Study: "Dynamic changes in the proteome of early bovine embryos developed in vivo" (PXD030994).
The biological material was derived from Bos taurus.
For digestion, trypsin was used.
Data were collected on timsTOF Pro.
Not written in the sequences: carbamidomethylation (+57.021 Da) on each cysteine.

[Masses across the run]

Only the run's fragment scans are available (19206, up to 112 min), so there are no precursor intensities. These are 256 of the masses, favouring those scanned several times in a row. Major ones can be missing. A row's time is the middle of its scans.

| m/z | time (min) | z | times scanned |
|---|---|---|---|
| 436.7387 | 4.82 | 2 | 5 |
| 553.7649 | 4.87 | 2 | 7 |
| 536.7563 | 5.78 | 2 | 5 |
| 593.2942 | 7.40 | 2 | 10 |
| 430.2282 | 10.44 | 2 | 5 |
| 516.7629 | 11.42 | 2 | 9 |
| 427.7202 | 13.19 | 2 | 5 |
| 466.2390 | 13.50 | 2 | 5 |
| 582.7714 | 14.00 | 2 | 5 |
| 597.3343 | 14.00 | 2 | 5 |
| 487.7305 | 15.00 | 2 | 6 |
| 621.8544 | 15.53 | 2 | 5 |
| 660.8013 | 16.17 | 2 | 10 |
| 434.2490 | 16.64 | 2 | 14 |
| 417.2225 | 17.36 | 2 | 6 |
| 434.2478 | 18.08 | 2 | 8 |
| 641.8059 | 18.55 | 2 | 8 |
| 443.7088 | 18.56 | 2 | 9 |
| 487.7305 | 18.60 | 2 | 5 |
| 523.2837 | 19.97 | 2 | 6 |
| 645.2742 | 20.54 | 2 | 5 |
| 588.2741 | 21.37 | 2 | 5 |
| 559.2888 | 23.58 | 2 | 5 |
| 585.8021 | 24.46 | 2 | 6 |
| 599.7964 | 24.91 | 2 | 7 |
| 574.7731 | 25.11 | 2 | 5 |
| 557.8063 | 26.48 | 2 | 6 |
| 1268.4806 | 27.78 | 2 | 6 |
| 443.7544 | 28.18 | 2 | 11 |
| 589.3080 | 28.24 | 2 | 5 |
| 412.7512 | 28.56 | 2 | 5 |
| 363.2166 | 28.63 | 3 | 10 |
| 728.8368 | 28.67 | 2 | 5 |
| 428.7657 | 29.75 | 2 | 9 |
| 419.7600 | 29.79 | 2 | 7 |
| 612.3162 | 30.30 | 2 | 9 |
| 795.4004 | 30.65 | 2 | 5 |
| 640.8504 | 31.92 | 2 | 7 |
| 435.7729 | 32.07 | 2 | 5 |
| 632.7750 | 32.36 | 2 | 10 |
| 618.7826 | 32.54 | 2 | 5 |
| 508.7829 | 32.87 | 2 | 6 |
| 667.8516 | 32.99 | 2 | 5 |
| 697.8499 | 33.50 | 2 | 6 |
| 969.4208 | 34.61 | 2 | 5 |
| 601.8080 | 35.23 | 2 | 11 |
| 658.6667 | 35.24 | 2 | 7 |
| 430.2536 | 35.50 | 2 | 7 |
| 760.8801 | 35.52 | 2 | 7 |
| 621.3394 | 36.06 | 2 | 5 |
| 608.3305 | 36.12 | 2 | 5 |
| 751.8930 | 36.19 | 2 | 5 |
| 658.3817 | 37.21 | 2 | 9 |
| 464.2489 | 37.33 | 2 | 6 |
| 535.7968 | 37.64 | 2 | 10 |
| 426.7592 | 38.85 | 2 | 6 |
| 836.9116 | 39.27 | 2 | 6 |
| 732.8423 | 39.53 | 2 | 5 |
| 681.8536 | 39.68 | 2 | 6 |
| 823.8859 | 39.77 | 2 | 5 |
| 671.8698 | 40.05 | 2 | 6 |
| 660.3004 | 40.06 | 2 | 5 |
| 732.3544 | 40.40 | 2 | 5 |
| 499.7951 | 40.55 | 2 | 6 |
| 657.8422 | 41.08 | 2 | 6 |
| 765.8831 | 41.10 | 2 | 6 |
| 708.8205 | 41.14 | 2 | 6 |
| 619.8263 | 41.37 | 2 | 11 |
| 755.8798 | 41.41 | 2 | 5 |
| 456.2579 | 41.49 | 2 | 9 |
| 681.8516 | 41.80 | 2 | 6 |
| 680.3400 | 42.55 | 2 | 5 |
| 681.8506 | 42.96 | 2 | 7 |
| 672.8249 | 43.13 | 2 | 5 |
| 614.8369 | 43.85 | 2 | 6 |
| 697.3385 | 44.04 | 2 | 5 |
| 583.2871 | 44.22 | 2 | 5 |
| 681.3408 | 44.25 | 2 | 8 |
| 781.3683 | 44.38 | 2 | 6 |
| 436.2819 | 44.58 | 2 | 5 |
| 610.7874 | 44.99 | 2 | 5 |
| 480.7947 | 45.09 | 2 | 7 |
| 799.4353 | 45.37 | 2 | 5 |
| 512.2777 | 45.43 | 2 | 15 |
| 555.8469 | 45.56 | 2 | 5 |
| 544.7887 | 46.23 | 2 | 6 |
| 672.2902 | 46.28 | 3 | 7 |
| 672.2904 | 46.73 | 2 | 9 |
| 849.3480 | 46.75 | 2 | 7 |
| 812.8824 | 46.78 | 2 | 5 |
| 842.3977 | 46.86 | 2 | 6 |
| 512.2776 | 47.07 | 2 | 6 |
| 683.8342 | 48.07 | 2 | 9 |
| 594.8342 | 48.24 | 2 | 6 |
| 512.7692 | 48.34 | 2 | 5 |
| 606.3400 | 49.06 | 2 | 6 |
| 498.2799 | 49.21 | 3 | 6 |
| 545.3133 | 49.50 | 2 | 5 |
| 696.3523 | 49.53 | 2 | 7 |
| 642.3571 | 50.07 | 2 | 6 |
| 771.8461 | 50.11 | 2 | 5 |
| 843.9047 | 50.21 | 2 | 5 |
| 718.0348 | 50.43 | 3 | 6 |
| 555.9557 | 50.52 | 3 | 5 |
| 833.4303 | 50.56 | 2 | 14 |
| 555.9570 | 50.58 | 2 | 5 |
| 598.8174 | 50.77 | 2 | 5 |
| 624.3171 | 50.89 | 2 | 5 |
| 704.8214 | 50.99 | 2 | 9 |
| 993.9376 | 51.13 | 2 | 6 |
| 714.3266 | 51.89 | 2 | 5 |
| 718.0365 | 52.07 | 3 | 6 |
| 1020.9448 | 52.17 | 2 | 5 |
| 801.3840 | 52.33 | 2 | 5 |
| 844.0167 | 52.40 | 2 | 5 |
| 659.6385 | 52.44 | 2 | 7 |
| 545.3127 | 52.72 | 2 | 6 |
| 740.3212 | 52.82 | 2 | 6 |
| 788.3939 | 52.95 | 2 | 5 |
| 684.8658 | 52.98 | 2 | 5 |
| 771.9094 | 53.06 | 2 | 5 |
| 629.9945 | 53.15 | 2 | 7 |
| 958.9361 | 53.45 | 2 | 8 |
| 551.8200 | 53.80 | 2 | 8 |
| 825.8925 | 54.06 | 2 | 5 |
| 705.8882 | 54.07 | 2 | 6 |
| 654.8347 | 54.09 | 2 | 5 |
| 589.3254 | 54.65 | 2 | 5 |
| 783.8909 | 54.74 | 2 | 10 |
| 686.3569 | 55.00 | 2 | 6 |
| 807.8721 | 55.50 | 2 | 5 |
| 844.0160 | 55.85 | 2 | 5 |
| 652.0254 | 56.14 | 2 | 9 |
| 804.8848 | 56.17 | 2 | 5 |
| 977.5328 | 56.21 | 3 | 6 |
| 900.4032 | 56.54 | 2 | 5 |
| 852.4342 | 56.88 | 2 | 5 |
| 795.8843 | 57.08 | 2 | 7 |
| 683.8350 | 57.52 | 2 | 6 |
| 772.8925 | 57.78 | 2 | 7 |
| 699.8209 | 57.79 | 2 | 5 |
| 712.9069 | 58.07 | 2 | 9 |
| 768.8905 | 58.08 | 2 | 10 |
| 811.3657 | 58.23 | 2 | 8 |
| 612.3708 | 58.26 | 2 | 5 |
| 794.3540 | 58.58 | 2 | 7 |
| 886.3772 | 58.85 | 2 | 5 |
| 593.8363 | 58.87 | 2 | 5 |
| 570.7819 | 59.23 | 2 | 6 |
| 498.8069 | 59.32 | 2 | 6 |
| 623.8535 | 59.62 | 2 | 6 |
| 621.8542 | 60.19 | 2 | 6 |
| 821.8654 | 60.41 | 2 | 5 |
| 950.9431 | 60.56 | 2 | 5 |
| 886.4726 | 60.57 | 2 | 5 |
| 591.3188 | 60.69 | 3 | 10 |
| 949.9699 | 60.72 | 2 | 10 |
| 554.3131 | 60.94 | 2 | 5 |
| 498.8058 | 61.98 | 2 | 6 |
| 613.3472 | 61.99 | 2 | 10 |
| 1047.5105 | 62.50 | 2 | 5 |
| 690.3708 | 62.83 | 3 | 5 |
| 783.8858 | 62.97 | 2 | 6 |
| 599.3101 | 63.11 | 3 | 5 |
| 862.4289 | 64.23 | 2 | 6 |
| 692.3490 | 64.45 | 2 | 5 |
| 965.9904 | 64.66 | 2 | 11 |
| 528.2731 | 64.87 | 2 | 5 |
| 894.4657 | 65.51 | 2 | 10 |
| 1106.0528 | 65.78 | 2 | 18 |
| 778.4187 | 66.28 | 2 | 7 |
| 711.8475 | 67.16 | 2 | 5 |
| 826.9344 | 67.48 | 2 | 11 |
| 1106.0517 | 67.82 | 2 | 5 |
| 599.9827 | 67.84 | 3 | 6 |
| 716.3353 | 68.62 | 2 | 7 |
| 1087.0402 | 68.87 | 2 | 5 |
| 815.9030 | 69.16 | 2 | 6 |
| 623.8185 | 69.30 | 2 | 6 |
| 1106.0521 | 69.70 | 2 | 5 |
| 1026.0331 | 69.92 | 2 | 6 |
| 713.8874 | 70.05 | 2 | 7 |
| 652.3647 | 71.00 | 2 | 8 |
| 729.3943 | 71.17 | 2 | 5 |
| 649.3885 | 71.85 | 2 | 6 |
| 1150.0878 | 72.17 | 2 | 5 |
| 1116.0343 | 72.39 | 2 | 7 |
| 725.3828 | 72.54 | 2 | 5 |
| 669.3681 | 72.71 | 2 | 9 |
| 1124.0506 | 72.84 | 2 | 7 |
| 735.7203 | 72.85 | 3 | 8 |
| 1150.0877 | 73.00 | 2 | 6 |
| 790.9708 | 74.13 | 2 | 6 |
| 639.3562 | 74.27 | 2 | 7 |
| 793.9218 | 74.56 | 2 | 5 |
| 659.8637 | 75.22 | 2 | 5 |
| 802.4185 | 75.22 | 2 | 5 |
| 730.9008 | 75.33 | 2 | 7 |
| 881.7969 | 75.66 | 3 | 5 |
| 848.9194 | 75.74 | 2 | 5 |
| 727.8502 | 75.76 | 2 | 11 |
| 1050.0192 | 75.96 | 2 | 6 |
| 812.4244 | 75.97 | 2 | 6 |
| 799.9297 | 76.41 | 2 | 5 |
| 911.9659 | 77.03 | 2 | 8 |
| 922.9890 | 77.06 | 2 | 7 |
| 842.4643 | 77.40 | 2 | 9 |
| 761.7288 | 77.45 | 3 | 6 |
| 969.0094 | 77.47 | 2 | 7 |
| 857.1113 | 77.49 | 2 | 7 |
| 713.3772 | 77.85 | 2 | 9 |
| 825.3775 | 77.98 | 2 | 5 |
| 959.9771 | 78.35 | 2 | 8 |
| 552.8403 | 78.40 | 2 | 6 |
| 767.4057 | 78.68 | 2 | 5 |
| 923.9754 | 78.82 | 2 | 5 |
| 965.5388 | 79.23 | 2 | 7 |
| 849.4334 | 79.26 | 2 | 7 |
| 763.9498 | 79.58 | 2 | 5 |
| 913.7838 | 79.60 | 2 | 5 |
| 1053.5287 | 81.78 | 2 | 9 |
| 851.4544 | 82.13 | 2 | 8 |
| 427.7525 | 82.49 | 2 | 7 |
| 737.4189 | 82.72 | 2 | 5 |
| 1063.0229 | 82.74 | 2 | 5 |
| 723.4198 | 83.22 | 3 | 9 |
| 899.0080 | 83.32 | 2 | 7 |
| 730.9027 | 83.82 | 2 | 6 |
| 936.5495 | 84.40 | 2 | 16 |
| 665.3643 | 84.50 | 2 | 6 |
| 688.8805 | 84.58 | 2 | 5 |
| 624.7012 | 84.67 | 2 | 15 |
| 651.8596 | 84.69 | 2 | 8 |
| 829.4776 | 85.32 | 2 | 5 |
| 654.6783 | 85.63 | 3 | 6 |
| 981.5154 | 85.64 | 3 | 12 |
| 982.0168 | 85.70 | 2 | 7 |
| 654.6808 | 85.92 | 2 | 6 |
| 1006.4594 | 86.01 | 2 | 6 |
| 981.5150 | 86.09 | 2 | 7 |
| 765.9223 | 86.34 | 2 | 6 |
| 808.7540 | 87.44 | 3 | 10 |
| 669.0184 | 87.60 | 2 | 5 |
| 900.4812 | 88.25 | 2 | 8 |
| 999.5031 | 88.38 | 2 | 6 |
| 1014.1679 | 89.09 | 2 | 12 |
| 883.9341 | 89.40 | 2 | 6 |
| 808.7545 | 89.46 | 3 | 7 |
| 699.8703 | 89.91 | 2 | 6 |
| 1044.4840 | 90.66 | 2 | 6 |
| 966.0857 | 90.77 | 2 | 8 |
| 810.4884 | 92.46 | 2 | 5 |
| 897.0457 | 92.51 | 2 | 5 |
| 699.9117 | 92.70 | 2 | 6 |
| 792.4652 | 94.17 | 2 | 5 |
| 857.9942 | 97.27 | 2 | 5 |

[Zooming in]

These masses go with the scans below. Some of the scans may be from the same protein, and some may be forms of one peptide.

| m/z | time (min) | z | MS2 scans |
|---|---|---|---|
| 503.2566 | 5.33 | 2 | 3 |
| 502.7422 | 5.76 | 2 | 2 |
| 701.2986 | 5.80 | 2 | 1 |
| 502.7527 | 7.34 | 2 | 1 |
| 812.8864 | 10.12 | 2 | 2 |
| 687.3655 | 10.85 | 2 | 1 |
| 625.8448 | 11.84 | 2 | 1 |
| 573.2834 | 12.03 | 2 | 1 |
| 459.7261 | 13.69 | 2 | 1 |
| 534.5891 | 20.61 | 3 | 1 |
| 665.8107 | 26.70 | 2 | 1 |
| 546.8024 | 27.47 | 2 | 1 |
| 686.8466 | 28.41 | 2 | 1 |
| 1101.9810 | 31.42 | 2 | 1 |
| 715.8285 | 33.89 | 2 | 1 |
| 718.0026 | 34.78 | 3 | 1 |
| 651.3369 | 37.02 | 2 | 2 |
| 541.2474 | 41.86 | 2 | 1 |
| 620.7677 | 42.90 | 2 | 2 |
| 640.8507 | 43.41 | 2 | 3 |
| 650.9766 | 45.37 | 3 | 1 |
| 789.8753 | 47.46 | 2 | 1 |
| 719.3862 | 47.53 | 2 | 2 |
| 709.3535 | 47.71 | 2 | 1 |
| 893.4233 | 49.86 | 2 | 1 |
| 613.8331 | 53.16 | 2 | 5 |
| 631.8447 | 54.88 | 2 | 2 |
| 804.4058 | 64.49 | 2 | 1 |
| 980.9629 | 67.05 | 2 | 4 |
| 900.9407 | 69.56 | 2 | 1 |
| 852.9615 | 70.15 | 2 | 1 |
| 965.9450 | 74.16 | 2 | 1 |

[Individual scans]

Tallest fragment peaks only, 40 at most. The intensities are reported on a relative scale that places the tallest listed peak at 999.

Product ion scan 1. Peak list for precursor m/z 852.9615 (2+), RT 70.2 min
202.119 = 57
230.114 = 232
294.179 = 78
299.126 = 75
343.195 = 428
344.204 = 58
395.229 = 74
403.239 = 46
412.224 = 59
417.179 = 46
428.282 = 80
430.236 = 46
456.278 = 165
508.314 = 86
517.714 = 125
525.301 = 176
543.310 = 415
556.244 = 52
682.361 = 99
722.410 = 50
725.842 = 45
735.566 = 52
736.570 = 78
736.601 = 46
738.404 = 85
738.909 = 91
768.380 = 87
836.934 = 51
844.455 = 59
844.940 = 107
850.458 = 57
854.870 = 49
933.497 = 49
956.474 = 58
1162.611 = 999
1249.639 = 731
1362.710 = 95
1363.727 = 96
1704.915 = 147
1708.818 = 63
Annotation:
- a2+, 202.119
- b2+, 230.114
- y2+, 294.179
- b3+, 343.195
- y3+, 395.229
- a4+, 428.282
- b4+, 456.278
- y4+, 508.314
- b5-H2O+, 525.301
- b5+, 543.310
- y6+, 722.410
- y13++, 738.404
- y13++ M+1, 738.909
- parent-NH3++, 844.455
- y7+, 850.458
- y8-H2O+, 933.497
- y10+, 1162.611
- y11+, 1249.639
- y12+, 1362.710
- parent+, 1704.915
Rank 1: TQILSPNTQDVLTFK
Chance of being right: 99%
From: N-acetylgalactosamine kinase (GALK2, A0AAA9SZH8)

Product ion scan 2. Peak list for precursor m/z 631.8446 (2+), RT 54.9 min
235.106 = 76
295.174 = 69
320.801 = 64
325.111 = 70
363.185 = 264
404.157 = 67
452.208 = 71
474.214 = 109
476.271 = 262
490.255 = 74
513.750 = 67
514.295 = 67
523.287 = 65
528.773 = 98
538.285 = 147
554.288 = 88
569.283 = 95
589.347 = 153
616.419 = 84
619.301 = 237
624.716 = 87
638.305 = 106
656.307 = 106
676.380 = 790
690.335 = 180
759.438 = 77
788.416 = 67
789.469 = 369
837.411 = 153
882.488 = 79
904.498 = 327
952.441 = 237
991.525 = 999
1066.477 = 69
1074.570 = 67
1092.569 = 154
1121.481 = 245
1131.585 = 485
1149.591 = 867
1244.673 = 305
Annotation:
- y3+, 363.185
- b5+, 474.214
- y4+, 476.271
- y10-NH3++, 538.285
- b6-H2O+, 569.283
- y5+, 589.347
- y6+, 676.380
- y7+, 789.469
- b9-H2O+, 882.488
- y8+, 904.498
- y9+, 991.525
- y10-H2O+, 1074.570
- y10+, 1092.569
- y11-H2O+, 1131.585
- y11+, 1149.591
Rank 1: IGTSDISLLSEK
Chance of being right: 99%
From: Telomere-associated protein RIF1 (RIF1, E1BCK1)

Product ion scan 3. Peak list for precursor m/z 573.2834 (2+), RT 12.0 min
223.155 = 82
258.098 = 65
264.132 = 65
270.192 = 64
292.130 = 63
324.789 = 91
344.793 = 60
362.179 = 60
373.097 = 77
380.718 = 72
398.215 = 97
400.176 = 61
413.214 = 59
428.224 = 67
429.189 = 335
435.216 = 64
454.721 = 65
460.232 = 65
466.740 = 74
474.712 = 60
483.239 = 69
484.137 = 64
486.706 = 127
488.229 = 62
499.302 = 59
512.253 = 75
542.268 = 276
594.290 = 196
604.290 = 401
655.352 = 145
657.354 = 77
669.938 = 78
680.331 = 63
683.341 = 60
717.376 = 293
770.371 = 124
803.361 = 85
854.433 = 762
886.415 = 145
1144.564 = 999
Annotation:
- a2+, 264.132
- b2+, 292.130
- b3+, 429.189
- y8-NH3++, 483.239
- b4+, 542.268
- y5+, 604.290
- b5+, 655.352
- y6+, 717.376
- b6+, 770.371
- y7+, 854.433
Rank 1: YQHLLDDNK
Chance of being right: 99%
From: Calpastatin (Q9XSX1)

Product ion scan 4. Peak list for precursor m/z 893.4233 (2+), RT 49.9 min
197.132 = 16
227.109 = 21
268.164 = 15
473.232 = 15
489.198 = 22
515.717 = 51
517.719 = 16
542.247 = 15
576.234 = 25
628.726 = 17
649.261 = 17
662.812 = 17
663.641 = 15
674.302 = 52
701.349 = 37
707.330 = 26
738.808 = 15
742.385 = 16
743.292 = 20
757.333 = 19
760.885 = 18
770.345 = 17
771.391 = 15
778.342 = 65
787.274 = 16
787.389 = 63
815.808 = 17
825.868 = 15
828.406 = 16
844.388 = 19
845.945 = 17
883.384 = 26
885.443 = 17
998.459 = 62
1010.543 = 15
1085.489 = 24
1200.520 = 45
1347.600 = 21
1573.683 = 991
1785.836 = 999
Annotation:
- internal PEFD, 489.198
- y12++, 674.302
- b6+, 701.349
- y6+, 707.330
- y13++, 738.808
- y14-H2O++, 778.342
- y7+, 844.388
- y8-H2O+, 883.384
- b8+, 885.443
- y9+, 998.459
- y10+, 1085.489
- y11+, 1200.520
- y12+, 1347.600
- y14+, 1573.683
- parent+, 1785.836
Rank 1: VLPEFDSPGHTESWGK
Chance of being right: 99%
From: Beta-hexosaminidase (HEXB, H7BWW2)

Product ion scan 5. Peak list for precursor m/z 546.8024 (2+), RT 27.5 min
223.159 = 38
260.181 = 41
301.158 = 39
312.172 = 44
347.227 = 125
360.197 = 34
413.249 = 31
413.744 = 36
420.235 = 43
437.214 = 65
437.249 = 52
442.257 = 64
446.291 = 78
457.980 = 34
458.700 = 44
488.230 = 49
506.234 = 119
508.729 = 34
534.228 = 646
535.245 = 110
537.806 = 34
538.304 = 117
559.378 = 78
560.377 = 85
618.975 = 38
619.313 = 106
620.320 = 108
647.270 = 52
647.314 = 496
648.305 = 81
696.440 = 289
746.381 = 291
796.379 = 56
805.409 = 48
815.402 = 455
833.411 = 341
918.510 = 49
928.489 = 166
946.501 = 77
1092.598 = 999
Annotation: no assignments
Rank 1: unknown

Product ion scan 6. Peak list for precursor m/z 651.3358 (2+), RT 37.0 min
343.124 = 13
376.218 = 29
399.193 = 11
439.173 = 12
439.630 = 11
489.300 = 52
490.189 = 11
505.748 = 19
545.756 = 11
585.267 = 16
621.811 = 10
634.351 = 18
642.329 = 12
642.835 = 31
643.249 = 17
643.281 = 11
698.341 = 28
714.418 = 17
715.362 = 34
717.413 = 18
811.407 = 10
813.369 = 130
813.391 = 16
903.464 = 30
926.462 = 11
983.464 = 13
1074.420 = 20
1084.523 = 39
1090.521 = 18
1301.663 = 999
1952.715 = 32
Annotation:
- y4+, 376.218
- b3+, 399.193
- y5+, 489.300
- b9-NH3++, 505.748
- b5+, 585.267
- parent-H2O++, 642.329
- parent-NH3++, 642.835
- b6+, 698.341
- y7+, 717.413
- b7+, 813.369
- y9+, 903.464
- b8+, 926.462
- b10+, 1084.523
- parent+, 1301.663
Rank 1: (ac)-AERGELDLTGAK
Chance of being right: 99%
From: General transcription factor IIF subunit 2 (GTF2F2, Q2T9L9)

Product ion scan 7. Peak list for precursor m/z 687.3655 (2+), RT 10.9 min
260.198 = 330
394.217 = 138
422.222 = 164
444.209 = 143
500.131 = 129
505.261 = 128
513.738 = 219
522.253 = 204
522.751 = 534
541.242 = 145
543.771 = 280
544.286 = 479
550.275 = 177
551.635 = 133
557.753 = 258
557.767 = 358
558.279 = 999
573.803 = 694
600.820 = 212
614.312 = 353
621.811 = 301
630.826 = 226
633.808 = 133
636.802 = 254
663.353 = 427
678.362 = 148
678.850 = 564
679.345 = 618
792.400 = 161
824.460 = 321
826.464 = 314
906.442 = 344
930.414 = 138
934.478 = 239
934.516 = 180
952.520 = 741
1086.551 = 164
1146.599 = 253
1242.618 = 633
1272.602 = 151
Annotation:
- y2+, 260.198
- b9-NH3++, 513.738
- b9++, 522.253
- b5+, 550.275
- b10++, 557.767
- y10++, 573.803
- b11++, 614.312
- y11-H2O++, 621.811
- y11++, 630.826
- b6+, 663.353
- parent-H2O++, 678.362
- parent-NH3++, 678.850
- b7+, 792.400
- y7+, 824.460
- b8+, 906.442
- y8-H2O+, 934.516
- y8+, 952.520
- y10+, 1146.599
- y11-H2O+, 1242.618
Rank 1: LNGHQLENHALK
Chance of being right: 99%
From: Insulin-like growth factor 2 mRNA-binding protein 1 (IGF2BP1, A0AAA9TJZ0)

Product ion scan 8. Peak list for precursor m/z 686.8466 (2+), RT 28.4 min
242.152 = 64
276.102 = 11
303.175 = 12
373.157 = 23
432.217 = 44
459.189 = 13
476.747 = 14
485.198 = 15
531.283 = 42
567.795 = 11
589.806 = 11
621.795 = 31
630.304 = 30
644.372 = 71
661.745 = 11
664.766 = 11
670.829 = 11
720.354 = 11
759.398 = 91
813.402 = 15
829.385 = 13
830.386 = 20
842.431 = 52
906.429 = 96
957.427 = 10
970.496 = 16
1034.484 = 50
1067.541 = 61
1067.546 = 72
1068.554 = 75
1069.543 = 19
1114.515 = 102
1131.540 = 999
Annotation:
- b2+, 242.152
- internal QM(ox), 276.102
- y2+, 303.175
- y3+, 432.217
- y4+, 531.283
- y10-NH3++, 621.795
- y10++, 630.304
- y5+, 644.372
- y6+, 759.398
- y7-CH4SO+, 842.431
- y7+, 906.429
- y8+, 1034.484
- y9-CH4SO+, 1067.541
- y9-CH4SO+ M+1, 1068.554
- y9-NH3+, 1114.515
- y9+, 1131.540
Rank 1: IQPQM(ox)DLVEQR
Chance of being right: 99%
From: protein-ribulosamine 3-kinase (FN3KRP, Q0P592)

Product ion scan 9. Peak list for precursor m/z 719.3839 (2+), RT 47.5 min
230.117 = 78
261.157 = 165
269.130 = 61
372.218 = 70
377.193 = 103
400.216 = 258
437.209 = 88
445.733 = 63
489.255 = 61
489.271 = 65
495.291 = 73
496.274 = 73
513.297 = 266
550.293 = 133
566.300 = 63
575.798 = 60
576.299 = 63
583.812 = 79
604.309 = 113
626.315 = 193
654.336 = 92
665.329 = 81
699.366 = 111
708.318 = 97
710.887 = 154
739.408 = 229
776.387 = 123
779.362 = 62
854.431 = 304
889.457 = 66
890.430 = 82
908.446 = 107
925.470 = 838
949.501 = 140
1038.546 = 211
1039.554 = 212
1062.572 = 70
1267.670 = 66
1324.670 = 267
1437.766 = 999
Annotation:
- y2+, 261.157
- b4+, 400.216
- internal ADLH, 437.209
- y4+, 489.271
- b5-H2O+, 495.291
- b5-NH3+, 496.274
- b5+, 513.297
- y10++, 583.812
- y5+, 626.315
- y12-NH3++, 654.336
- b7+, 699.366
- parent-NH3++, 710.887
- y6+, 739.408
- y7+, 854.431
- y8-NH3+, 908.446
- y8+, 925.470
- b9+, 949.501
- y9+, 1038.546
- y9+ M+1, 1039.554
- b10+, 1062.572
- y11+, 1267.670
- y12+, 1324.670
- parent+, 1437.766
Rank 1: LGTQLADLHLDNK
Chance of being right: 99%
From: protein-ribulosamine 3-kinase (FN3KRP, Q0P592)

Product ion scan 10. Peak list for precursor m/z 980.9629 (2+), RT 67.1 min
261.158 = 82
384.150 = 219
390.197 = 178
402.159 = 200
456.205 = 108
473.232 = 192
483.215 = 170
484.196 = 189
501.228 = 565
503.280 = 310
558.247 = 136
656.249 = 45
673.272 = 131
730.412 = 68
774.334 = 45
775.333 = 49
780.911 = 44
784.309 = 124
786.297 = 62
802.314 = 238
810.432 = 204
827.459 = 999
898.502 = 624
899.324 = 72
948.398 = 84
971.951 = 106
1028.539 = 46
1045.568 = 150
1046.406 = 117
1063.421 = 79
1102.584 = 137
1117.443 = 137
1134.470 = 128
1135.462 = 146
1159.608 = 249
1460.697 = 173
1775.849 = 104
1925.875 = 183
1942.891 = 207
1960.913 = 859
Annotation:
- y2+, 261.158
- b4-H2O+, 384.150
- y3+, 390.197
- b4+, 402.159
- a5+, 473.232
- b5-H2O+, 483.215
- b5-NH3+, 484.196
- b5+, 501.228
- y4+, 503.280
- b6+, 558.247
- b7-NH3+, 656.249
- b7+, 673.272
- y6+, 730.412
- b8-H2O+, 784.309
- b8+, 802.314
- y7-NH3+, 810.432
- y7+, 827.459
- y8+, 898.502
- b10-NH3+, 899.324
- parent-H2O++, 971.951
- y9-NH3+, 1028.539
- y9+, 1045.568
- b11-NH3+, 1046.406
- b11+, 1063.421
- y10+, 1102.584
- b12-NH3+, 1117.443
- b12+, 1134.470
- y11+, 1159.608
- y14+, 1460.697
- parent+, 1960.913
Rank 1: DATNVGDEGGFAPNILENK
Chance of being right: 99%
From: Alpha-enolase (ENO1, Q9XSJ4)

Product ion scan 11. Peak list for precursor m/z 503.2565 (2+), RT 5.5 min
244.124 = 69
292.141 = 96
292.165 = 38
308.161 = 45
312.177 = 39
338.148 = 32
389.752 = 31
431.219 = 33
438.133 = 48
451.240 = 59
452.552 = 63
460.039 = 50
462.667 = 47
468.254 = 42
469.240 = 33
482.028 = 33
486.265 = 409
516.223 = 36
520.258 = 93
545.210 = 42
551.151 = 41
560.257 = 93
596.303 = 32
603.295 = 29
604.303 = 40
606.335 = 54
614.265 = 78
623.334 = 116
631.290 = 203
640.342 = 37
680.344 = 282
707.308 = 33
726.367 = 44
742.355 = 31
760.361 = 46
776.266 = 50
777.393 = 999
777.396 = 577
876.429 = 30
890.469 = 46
Annotation:
- internal PGH, 292.141
- b3-H2O+, 308.161
- y5-NH3+, 469.240
- y5+, 486.265
- b5+, 520.258
- internal PGHPNG, 560.257
- y6+, 623.334
- y7+, 680.344
- y8-NH3+, 760.361
- y8+, 777.396
- y9+, 890.469
Rank 1: DLPGHPNGAK
Chance of being right: 99%
From: Transducin-like enhancer protein 6 (TLE6, A0AAA9ST08)

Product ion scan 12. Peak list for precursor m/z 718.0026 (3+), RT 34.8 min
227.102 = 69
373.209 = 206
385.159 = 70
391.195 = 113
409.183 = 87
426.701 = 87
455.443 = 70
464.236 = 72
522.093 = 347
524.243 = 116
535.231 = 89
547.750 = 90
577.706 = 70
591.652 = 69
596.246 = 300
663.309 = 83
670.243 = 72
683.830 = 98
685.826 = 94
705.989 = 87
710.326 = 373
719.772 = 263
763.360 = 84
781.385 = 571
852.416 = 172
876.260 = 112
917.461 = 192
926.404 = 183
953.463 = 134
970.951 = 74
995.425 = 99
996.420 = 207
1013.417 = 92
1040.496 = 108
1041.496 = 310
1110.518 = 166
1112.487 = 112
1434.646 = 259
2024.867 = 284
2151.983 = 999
Annotation:
- y3+, 373.209
- y7++, 391.195
- internal PSHS, 409.183
- b5+, 524.243
- b10-H2O++, 547.750
- b6+, 710.326
- y7-H2O+, 763.360
- y7+, 781.385
- y8+, 852.416
- b8+, 926.404
- y9+, 953.463
- y18-NH3++, 970.951
- b9-H2O+, 995.425
- b9+, 1013.417
- y10+, 1040.496
- b10+, 1112.487
- parent+, 2151.983
Rank 1: HGTDLWTDSVSTAPSHSPEK
Chance of being right: 90%
From: ADP-ribosylation factor GTPase-activating protein 2 (ARFGAP2, A1L520)

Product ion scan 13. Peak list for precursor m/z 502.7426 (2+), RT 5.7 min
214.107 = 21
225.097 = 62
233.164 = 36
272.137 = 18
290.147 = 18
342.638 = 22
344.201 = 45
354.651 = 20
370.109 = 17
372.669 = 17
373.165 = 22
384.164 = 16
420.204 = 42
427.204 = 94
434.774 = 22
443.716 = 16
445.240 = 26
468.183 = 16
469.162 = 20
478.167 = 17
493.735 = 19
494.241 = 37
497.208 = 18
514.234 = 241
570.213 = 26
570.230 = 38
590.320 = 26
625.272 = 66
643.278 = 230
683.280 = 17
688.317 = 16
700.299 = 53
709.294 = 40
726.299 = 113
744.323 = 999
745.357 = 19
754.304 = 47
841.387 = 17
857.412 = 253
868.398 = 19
Annotation:
- internal SH, 225.097
- a2+, 233.164
- y2-H2O+, 272.137
- y2+, 290.147
- b3-H2O+, 344.201
- y6++, 372.669
- y7-H2O++, 420.204
- y3+, 427.204
- parent-H2O++, 493.735
- y4-NH3+, 497.208
- y4+, 514.234
- y5-H2O+, 625.272
- y5+, 643.278
- y6+, 744.323
- y7+, 857.412
Rank 1: FLTESHDR
Chance of being right: 99%
From: Serine protease HTRA1 (HTRA1, F1N152)

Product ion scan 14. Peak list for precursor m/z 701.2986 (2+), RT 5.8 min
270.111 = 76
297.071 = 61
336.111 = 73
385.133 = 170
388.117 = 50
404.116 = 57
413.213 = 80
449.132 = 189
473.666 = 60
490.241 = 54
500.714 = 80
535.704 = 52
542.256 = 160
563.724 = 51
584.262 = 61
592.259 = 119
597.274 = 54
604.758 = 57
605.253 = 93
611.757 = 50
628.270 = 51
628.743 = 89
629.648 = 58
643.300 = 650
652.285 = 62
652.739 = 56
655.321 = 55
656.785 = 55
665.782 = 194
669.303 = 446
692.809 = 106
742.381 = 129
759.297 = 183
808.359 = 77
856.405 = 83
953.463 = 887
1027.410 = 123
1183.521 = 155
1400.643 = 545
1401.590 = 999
Annotation:
- b4-CH4SO+, 385.133
- y3+, 413.213
- b4+, 449.132
- y4+, 542.256
- b10++, 563.724
- y10++, 592.259
- y5+, 643.300
- y11-H2O++, 656.785
- y11++, 665.782
- parent-CH4SO++, 669.303
- y6+, 742.381
- b7+, 759.297
- y7+, 856.405
- y8+, 953.463
- y10+, 1183.521
- parent+, 1401.590
Rank 1: AM(ox)DDPNVTEHEK
Chance of being right: 99%
From: Carnitine O-acetyltransferase (CRAT, Q08DN5)

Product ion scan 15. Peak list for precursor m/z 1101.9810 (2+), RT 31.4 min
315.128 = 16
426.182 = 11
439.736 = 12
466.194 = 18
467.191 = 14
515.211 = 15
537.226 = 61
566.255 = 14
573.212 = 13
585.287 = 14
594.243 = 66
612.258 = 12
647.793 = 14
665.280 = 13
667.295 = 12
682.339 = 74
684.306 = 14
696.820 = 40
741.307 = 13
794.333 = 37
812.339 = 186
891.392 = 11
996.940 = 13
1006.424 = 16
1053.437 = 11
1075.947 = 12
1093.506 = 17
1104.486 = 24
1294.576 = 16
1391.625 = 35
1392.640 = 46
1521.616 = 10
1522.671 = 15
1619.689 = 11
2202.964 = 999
Annotation:
- internal ADAG, 315.128
- b5-H2O+, 466.194
- b6-H2O+, 537.226
- y5+, 585.287
- b7-H2O+, 594.243
- b7+, 612.258
- y12++, 647.793
- b8-H2O+, 665.280
- y6+, 682.339
- b9-H2O+, 794.333
- b9+, 812.339
- b10-H2O+, 891.392
- y12+, 1294.576
- y13+, 1391.625
- y13+ M+1, 1392.640
- b16+, 1521.616
- parent+, 2202.964
Rank 1: EPAADAGAEPPPTDSDPTYSSK
Chance of being right: 60%
From: Cell cycle and apoptosis regulator 2 (CCAR2, A0AAA9T525), if the peptide is right

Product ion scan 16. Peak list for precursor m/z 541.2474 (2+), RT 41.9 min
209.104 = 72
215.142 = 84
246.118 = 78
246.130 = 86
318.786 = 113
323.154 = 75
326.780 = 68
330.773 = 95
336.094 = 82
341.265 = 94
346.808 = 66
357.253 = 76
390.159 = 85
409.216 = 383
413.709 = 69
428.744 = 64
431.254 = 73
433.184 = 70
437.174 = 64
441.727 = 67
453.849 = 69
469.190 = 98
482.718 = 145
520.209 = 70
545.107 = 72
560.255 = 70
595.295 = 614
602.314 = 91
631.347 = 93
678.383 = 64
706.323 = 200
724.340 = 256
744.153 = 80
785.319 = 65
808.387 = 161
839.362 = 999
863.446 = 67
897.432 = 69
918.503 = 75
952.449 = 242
Annotation:
- a2+, 215.142
- y3+, 409.216
- b4-H2O+, 469.190
- y4+, 595.295
- y5-H2O+, 706.323
- y5+, 724.340
- y6+, 839.362
- y7+, 952.449
Rank 1: ELDEWYAR
Chance of being right: 99%
From: Clathrin light chain A (CLTA, P04973)

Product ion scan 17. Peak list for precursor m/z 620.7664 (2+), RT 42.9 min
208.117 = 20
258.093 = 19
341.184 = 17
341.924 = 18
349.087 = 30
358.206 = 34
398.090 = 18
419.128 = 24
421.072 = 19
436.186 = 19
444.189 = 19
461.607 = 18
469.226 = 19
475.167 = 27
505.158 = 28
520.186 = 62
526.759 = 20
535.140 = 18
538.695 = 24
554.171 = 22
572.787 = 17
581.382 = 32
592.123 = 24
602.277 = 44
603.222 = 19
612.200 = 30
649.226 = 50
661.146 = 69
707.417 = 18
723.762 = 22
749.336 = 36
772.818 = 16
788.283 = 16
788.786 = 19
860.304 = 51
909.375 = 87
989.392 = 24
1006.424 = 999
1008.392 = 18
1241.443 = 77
Annotation:
- y3-NH3+, 341.184
- y3+, 358.206
- internal PCFD, 520.186
- y5+, 602.277
- internal PCFDE, 649.226
- y6+, 749.336
- y7+, 909.375
- y8-NH3+, 989.392
- y8+, 1006.424
Rank 1: SFPCFDEPNK
Chance of being right: 99%
From: Glutamyl aminopeptidase (ENPEP, Q32LQ0)

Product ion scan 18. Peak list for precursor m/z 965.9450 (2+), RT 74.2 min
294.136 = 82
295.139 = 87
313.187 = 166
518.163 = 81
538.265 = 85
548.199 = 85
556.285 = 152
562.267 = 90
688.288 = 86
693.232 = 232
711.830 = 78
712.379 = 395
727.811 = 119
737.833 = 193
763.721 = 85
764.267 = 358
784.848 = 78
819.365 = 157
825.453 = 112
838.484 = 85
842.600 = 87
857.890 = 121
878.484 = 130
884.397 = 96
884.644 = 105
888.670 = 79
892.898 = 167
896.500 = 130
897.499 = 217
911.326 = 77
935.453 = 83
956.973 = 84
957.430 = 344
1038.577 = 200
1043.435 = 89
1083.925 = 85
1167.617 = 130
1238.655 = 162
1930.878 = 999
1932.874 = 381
Annotation:
- y4-H2O+, 538.265
- y4+, 556.285
- b6+, 693.232
- y5+, 712.379
- b14++, 737.833
- b7+, 764.267
- b15++, 819.365
- y6+, 825.453
- y15++, 857.890
- b16-NH3++, 884.397
- b16++, 892.898
- y7+, 896.500
- parent-NH3++, 957.430
- y9+, 1038.577
- y10+, 1167.617
- y11+, 1238.655
- parent+, 1930.878
Rank 1: SEEEM(ox)AAEAAALRVYFQ
Chance of being right: 99%
From: Bis(5'-adenosyl)-triphosphatase (FHIT, Q1KZG4)

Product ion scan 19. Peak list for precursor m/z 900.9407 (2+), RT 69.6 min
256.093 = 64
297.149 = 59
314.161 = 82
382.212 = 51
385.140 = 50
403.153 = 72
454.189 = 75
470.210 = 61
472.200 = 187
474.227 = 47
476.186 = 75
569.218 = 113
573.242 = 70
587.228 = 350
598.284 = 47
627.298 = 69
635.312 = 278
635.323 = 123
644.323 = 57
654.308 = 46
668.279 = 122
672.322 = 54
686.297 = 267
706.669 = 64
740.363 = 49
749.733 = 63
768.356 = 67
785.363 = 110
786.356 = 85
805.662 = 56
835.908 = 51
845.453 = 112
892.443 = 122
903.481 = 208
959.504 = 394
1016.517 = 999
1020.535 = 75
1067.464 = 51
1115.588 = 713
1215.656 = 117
Annotation:
- b5-H2O+, 454.189
- b5+, 472.200
- b6-H2O+, 569.218
- b6+, 587.228
- y6+, 635.323
- b7-H2O+, 668.279
- b7+, 686.297
- b8+, 785.363
- y18-NH3++, 835.908
- y8+, 845.453
- parent-NH3++, 892.443
- y10+, 959.504
- y11+, 1016.517
- y12+, 1115.588
Rank 1: (ac)-AAEGTDVVGGGPLGGCLTK
Chance of being right: 90%
From: Ethanolamine kinase (CHKB, A0A3Q1MPV1)

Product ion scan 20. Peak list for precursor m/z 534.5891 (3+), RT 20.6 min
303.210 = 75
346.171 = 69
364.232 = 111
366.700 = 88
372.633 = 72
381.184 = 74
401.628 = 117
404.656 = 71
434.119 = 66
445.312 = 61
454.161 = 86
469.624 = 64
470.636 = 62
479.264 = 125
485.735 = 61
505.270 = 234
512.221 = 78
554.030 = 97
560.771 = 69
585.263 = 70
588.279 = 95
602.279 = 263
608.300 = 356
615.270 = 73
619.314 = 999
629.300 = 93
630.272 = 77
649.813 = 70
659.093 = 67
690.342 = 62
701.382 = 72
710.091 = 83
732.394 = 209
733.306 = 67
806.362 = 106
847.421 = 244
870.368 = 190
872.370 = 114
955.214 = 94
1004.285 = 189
Annotation:
- y2+, 303.210
- b3+, 364.232
- y6++, 366.700
- b4+, 479.264
- y4+, 505.270
- y5-NH3+, 602.279
- b5+, 608.300
- y5+, 619.314
- y6+, 732.394
- b7-CH4SO+, 806.362
- y7+, 847.421
- b7+, 870.368
Rank 1: HLIDEM(ox)DLNSDRK
Chance of being right: 99%
From: Reticulocalbin-2 (RCN2, Q0VCQ9)

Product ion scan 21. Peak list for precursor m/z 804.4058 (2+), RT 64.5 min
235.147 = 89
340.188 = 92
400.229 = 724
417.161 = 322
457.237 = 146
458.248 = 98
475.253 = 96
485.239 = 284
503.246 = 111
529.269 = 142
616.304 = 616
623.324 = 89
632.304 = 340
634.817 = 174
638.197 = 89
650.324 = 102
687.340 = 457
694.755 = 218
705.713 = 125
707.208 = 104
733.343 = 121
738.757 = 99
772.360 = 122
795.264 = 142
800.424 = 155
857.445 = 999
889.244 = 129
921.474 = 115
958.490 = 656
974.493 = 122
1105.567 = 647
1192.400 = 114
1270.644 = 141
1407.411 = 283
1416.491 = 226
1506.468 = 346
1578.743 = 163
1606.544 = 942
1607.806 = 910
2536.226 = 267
Annotation:
- b3+, 340.188
- y4+, 400.229
- a4+, 475.253
- b4-H2O+, 485.239
- b4+, 503.246
- y5+, 529.269
- y6+, 616.304
- b5-H2O+, 632.304
- y12++, 634.817
- b5+, 650.324
- y7+, 687.340
- b6-H2O+, 733.343
- y8+, 800.424
- y9+, 857.445
- b8+, 921.474
- y10+, 958.490
- b9-H2O+, 974.493
- y11+, 1105.567
- parent+, 1607.806
Rank 1: EPIYFTGLASEPGAR
Chance of being right: 99%
From: Sortilin (SORT1, A0A3Q1MFM8)

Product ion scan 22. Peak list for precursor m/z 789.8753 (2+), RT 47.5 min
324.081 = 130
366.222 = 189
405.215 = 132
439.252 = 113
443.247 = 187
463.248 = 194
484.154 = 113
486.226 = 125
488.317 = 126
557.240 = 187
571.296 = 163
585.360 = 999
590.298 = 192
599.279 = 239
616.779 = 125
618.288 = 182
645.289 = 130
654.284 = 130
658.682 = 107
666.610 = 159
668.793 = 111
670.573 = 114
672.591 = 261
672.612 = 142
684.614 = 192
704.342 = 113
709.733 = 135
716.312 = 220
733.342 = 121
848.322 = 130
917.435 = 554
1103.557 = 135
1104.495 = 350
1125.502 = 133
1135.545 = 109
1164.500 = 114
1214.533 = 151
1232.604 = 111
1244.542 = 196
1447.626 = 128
Annotation:
- internal PIDI, 439.252
- y9-NH3++, 486.226
- y4+, 488.317
- y5+, 585.360
- b6-NH3+, 645.289
- y13++, 733.342
- y8+, 917.435
- y11-NH3+, 1214.533
- y13-H2O+, 1447.626
Rank 1: LYAQDADGCPIDIK
Chance of being right: 90%
From: Filamin C (FLNC, A0A3Q1M304)

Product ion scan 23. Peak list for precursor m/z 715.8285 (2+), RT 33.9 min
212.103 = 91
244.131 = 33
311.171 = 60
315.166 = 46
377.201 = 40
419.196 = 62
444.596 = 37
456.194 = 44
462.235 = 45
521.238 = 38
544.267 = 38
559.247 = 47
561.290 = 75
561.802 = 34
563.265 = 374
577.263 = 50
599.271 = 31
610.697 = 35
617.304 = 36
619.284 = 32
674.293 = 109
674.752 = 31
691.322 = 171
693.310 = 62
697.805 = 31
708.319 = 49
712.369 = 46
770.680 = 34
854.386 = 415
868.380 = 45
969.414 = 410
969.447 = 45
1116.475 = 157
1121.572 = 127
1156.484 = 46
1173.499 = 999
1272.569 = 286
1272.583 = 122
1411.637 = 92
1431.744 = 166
Annotation:
- b4+, 315.166
- y3+, 377.201
- b5+, 462.235
- b6-H2O+, 559.247
- y5+, 563.265
- b6+, 577.263
- y6-NH3+, 674.293
- y6+, 691.322
- y7+, 854.386
- b8+, 868.380
- y8+, 969.414
- y9+, 1116.475
- y10-NH3+, 1156.484
- y10+, 1173.499
- y11+, 1272.569
Rank 1: SAVGFDYQGETEK
Chance of being right: 90%
From: Src substrate cortactin (CTTN, Q1RMR3)

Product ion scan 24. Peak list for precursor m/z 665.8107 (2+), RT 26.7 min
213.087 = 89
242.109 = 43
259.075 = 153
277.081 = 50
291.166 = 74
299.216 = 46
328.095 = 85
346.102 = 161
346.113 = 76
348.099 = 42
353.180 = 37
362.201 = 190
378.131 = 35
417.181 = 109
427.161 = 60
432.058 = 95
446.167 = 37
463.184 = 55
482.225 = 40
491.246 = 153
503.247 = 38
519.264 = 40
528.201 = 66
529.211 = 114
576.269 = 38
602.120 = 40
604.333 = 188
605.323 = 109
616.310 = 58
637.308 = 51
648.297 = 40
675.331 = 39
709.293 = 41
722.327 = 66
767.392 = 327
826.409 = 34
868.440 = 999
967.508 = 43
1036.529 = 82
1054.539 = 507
Annotation:
- b2-CH4SO+, 213.087
- b2-H2O+, 259.075
- y3+, 291.166
- y4+, 362.201
- b4+, 463.184
- y5+, 491.246
- y10-NH3++, 519.264
- y6+, 604.333
- y7+, 767.392
- y8+, 868.440
- y9+, 967.508
- y10-H2O+, 1036.529
- y10+, 1054.539
Rank 1: EM(ox)SVTYIEASGK
Chance of being right: 99%
From: Tartrate-resistant acid phosphatase type 5 (ACP5, E1B8A0)

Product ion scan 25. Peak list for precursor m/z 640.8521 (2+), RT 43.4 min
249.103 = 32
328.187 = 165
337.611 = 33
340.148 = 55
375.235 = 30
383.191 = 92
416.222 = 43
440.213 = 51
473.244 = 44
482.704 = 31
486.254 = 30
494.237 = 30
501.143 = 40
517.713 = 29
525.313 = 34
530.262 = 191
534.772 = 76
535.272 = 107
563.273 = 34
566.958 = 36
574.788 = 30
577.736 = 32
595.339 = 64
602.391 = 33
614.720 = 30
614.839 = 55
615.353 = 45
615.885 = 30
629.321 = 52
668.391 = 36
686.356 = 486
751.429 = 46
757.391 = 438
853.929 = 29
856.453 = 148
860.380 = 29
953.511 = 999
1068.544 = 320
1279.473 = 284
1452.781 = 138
Annotation:
- b3+, 328.187
- internal DPVA, 383.191
- y4+, 416.222
- y5+, 473.244
- y6+, 530.262
- y12++, 534.772
- b6+, 595.339
- y8+, 686.356
- b8+, 751.429
- y9+, 757.391
- y10+, 856.453
- y11+, 953.511
- y12+, 1068.544
Rank 1: LVDPVAGVGGPGSR
Chance of being right: 99%
From: CD2 antigen cytoplasmic tail-binding protein 2 (CD2BP2, A0AAA9T3B8)

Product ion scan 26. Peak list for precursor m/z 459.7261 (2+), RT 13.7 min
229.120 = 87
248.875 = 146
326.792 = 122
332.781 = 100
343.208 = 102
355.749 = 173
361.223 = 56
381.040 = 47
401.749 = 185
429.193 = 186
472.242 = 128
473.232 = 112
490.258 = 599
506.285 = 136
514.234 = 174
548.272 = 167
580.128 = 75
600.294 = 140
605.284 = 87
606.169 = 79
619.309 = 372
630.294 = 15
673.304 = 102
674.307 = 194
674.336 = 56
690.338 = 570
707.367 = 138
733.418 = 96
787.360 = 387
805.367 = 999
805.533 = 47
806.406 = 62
Annotation:
- b2+, 229.120
- y3-H2O+, 343.208
- y3+, 361.223
- b4+, 429.193
- y4-NH3+, 473.232
- y4+, 490.258
- y5+, 619.309
- y6-NH3+, 673.304
- y6+, 690.338
- y7-H2O+, 787.360
- y7+, 805.367
Rank 1: LDAEEVSR
Chance of being right: 99%
From: NADPH:adrenodoxin oxidoreductase, mitochondrial (FDXR, P08165)

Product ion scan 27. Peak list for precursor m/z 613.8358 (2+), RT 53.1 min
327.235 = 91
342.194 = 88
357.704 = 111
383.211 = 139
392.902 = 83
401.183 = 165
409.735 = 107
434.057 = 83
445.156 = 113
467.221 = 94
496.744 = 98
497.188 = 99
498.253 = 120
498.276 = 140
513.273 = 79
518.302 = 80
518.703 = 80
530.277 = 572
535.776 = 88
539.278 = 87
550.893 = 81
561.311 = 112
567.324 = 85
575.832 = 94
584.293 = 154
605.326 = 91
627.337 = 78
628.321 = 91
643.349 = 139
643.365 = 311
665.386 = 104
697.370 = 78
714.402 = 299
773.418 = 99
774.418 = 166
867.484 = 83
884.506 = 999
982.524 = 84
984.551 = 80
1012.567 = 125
Annotation:
- y6++, 357.704
- y3+, 383.211
- y9-NH3++, 498.276
- b5+, 513.273
- y4+, 530.277
- b6+, 584.293
- parent-NH3++, 605.326
- y5+, 643.365
- y6-NH3+, 697.370
- y6+, 714.402
- y8-NH3+, 867.484
- y8+, 884.506
- y9+, 1012.567
Rank 1: DVQGLALFHAR
Chance of being right: 99%
From: phospholipase A2 (PLA2G3, E1BEM2)

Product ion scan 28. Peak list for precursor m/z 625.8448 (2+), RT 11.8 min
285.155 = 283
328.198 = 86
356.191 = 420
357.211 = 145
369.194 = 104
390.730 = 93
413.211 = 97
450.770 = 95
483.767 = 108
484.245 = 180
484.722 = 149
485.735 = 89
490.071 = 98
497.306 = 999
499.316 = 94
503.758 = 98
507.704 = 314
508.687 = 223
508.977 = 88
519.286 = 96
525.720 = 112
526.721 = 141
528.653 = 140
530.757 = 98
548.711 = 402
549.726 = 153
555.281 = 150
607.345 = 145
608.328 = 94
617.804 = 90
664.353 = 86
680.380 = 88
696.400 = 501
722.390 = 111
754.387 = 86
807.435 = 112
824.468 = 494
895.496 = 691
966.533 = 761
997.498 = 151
Annotation:
- b4+, 285.155
- a5+, 328.198
- b5+, 356.191
- y10++, 483.767
- y5+, 497.306
- y11++, 519.286
- b7+, 555.281
- y7+, 696.400
- b9+, 754.387
- y8-NH3+, 807.435
- y9+, 895.496
- y10+, 966.533
Rank 1: AAAAAAQAQPGPVK
Chance of being right: 90%
From: Treacle ribosome biogenesis factor 1 (TCOF1, E1BHU1)

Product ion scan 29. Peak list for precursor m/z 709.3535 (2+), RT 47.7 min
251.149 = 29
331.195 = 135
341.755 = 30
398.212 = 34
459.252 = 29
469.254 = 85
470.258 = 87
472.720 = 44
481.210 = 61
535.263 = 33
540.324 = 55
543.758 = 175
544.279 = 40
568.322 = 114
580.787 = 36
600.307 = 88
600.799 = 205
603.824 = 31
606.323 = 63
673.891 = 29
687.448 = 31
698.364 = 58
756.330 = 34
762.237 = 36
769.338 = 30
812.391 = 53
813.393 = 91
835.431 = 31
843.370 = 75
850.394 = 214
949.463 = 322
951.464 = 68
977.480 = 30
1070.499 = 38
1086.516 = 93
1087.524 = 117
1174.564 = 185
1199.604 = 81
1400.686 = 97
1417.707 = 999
Annotation:
- internal IH, 251.149
- y3+, 331.195
- y4+, 459.252
- b4+, 469.254
- b9-H2O++, 535.263
- a5+, 540.324
- y9++, 543.758
- b5+, 568.322
- y10++, 600.307
- y5+, 606.323
- b7+, 812.391
- y7+, 850.394
- y8+, 949.463
- b9-NH3+, 1070.499
- y9+, 1086.516
- b9+, 1087.524
- b10+, 1174.564
- y10+, 1199.604
- parent+, 1417.707
Rank 1: AFIHVEDFQSPK
Chance of being right: 99%
From: 3-galactosyl-N-acetylglucosaminide 4-alpha-L-fucosyltransferase FUT3 (FUT3, Q11126)

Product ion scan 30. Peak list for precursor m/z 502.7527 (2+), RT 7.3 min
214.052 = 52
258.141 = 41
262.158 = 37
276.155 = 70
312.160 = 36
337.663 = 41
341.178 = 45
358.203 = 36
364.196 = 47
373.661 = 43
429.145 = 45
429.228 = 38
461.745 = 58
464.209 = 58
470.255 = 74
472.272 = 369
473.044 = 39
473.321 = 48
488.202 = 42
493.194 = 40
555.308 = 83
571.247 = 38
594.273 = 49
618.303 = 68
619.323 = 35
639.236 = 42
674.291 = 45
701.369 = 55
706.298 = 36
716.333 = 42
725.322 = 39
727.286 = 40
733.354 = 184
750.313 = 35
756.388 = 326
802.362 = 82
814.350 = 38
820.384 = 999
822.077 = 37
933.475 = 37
Annotation:
- y2-H2O+, 258.141
- y2+, 276.155
- y3-NH3+, 358.203
- y4+, 472.272
- y5+, 619.323
- y6-NH3+, 716.333
- y6+, 733.354
- y7-CH4SO+, 756.388
- y7-H2O+, 802.362
- y7+, 820.384
- y8+, 933.475
Rank 1: ALSNM(ox)PVEK
Chance of being right: 99%
From: Glutamyl aminopeptidase (ENPEP, Q32LQ0)

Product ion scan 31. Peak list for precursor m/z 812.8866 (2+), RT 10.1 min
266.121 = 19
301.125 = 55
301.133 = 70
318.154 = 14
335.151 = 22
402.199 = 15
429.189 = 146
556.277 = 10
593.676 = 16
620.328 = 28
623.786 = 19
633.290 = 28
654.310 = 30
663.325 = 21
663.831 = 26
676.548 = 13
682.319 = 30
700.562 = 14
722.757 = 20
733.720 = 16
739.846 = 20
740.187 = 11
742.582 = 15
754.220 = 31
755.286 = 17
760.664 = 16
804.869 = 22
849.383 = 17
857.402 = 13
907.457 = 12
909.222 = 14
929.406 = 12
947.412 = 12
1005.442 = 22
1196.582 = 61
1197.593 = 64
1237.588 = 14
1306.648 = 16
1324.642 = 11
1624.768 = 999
Annotation:
- b2+, 301.133
- b3+, 429.189
- y6+, 620.328
- b12-H2O++, 623.786
- y13-NH3++, 654.310
- b13++, 682.319
- b14++, 739.846
- b9+, 1005.442
- y12+, 1196.582
- y12+ M+1, 1197.593
- y13-H2O+, 1306.648
- y13+, 1324.642
- parent+, 1624.768
Rank 1: YHQPGHEGVTSAVDK
Chance of being right: 90%
From: CD151 antigen (CD151, Q3ZBH3)

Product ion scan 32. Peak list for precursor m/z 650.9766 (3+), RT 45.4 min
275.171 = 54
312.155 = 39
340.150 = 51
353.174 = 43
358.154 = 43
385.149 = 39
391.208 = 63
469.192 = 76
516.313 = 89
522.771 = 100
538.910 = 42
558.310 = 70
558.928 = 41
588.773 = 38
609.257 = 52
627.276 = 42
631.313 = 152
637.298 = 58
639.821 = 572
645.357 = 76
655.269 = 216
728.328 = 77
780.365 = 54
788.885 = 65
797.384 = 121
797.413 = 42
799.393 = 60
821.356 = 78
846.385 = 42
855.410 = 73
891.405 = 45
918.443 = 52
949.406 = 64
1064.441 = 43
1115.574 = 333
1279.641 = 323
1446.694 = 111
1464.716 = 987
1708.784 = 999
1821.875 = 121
Against scan 16, the neutral mass is about 869.43 Da heavier. Moved by the same mass: that scan's y4+ to 1464.716 (y11+ here), y6+ to 1708.784 (y13+ here), y7+ to 1821.875 (y14+ here).
Annotation:
- y2+, 275.171
- b3-H2O+, 340.150
- internal YAR, 391.208
- b4-H2O+, 469.192
- y4+, 516.313
- y8++, 522.771
- y10-NH3++, 631.313
- y10++, 639.821
- y5+, 645.357
- b5-H2O+, 655.269
- y12++, 797.384
- y13-NH3++, 846.385
- y9+, 1115.574
- y11-H2O+, 1446.694
- y11+, 1464.716
- y13+, 1708.784
- y14+, 1821.875
Rank 1: ELDEWYARQDEQLQK
Chance of being right: 99%
From: Clathrin light chain A (CLTA, P04973)

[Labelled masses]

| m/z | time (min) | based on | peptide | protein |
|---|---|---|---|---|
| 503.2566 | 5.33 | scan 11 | DLPGHPNGAK | TLE6 |
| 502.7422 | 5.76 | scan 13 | FLTESHDR | HTRA1 |
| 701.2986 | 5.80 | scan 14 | AM(ox)DDPNVTEHEK | CRAT |
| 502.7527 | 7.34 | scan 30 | ALSNM(ox)PVEK | ENPEP |
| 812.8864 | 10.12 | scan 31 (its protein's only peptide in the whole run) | YHQPGHEGVTSAVDK | CD151 (rests on one peptide) |
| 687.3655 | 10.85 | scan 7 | LNGHQLENHALK | IGF2BP1 |
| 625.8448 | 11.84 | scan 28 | AAAAAAQAQPGPVK | TCOF1 |
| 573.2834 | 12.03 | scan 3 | YQHLLDDNK | Calpastatin (Q9XSX1) |
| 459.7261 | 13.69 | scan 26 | LDAEEVSR | FDXR |
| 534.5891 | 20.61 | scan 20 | HLIDEM(ox)DLNSDRK | RCN2 |
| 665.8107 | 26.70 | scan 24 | EM(ox)SVTYIEASGK | ACP5 |
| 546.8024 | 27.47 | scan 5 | unknown | - |
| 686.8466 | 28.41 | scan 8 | IQPQM(ox)DLVEQR | FN3KRP |
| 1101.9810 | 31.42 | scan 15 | EPAADAGAEPPPTDSDPTYSSK (uncertain) | CCAR2, if the peptide is right |
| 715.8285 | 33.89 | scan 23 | SAVGFDYQGETEK | CTTN |
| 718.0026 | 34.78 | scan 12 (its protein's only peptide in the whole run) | HGTDLWTDSVSTAPSHSPEK | ARFGAP2 (rests on one peptide) |
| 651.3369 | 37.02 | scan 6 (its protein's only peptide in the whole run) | (ac)-AERGELDLTGAK | GTF2F2 (rests on one peptide) |
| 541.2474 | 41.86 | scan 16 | ELDEWYAR | CLTA |
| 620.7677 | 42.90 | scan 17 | SFPCFDEPNK | ENPEP |
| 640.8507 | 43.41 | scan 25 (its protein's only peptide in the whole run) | LVDPVAGVGGPGSR | CD2BP2 (rests on one peptide) |
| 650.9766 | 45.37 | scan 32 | ELDEWYARQDEQLQK | CLTA |
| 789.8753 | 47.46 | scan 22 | LYAQDADGCPIDIK | FLNC |
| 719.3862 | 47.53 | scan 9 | LGTQLADLHLDNK | FN3KRP |
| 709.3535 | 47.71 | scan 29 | AFIHVEDFQSPK | FUT3 |
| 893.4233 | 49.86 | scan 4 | VLPEFDSPGHTESWGK | HEXB |
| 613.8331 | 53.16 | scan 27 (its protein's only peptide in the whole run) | DVQGLALFHAR | PLA2G3 (rests on one peptide) |
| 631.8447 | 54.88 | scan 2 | IGTSDISLLSEK | RIF1 |
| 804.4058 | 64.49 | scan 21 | EPIYFTGLASEPGAR | SORT1 |
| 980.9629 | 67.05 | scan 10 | DATNVGDEGGFAPNILENK | ENO1 |
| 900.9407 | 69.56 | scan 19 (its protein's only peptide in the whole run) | (ac)-AAEGTDVVGGGPLGGCLTK | CHKB (rests on one peptide) |
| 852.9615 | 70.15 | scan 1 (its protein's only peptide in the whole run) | TQILSPNTQDVLTFK | GALK2 (rests on one peptide) |
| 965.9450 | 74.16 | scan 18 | SEEEM(ox)AAEAAALRVYFQ | FHIT |

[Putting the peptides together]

- Scans 8 and 9: 2 peptides of protein-ribulosamine 3-kinase (FN3KRP, Q0P592). These scans cover residues 103-115 and 173-183 of its 309 residues.
- Scans 16 and 32: 2 peptides of Clathrin light chain A (CLTA, P04973). These scans cover residues 137-151 of its 243 residues.
- Scans 17 and 30: 2 peptides of Glutamyl aminopeptidase (ENPEP, Q32LQ0). These scans cover residues 232-241 and 257-265 of its 956 residues.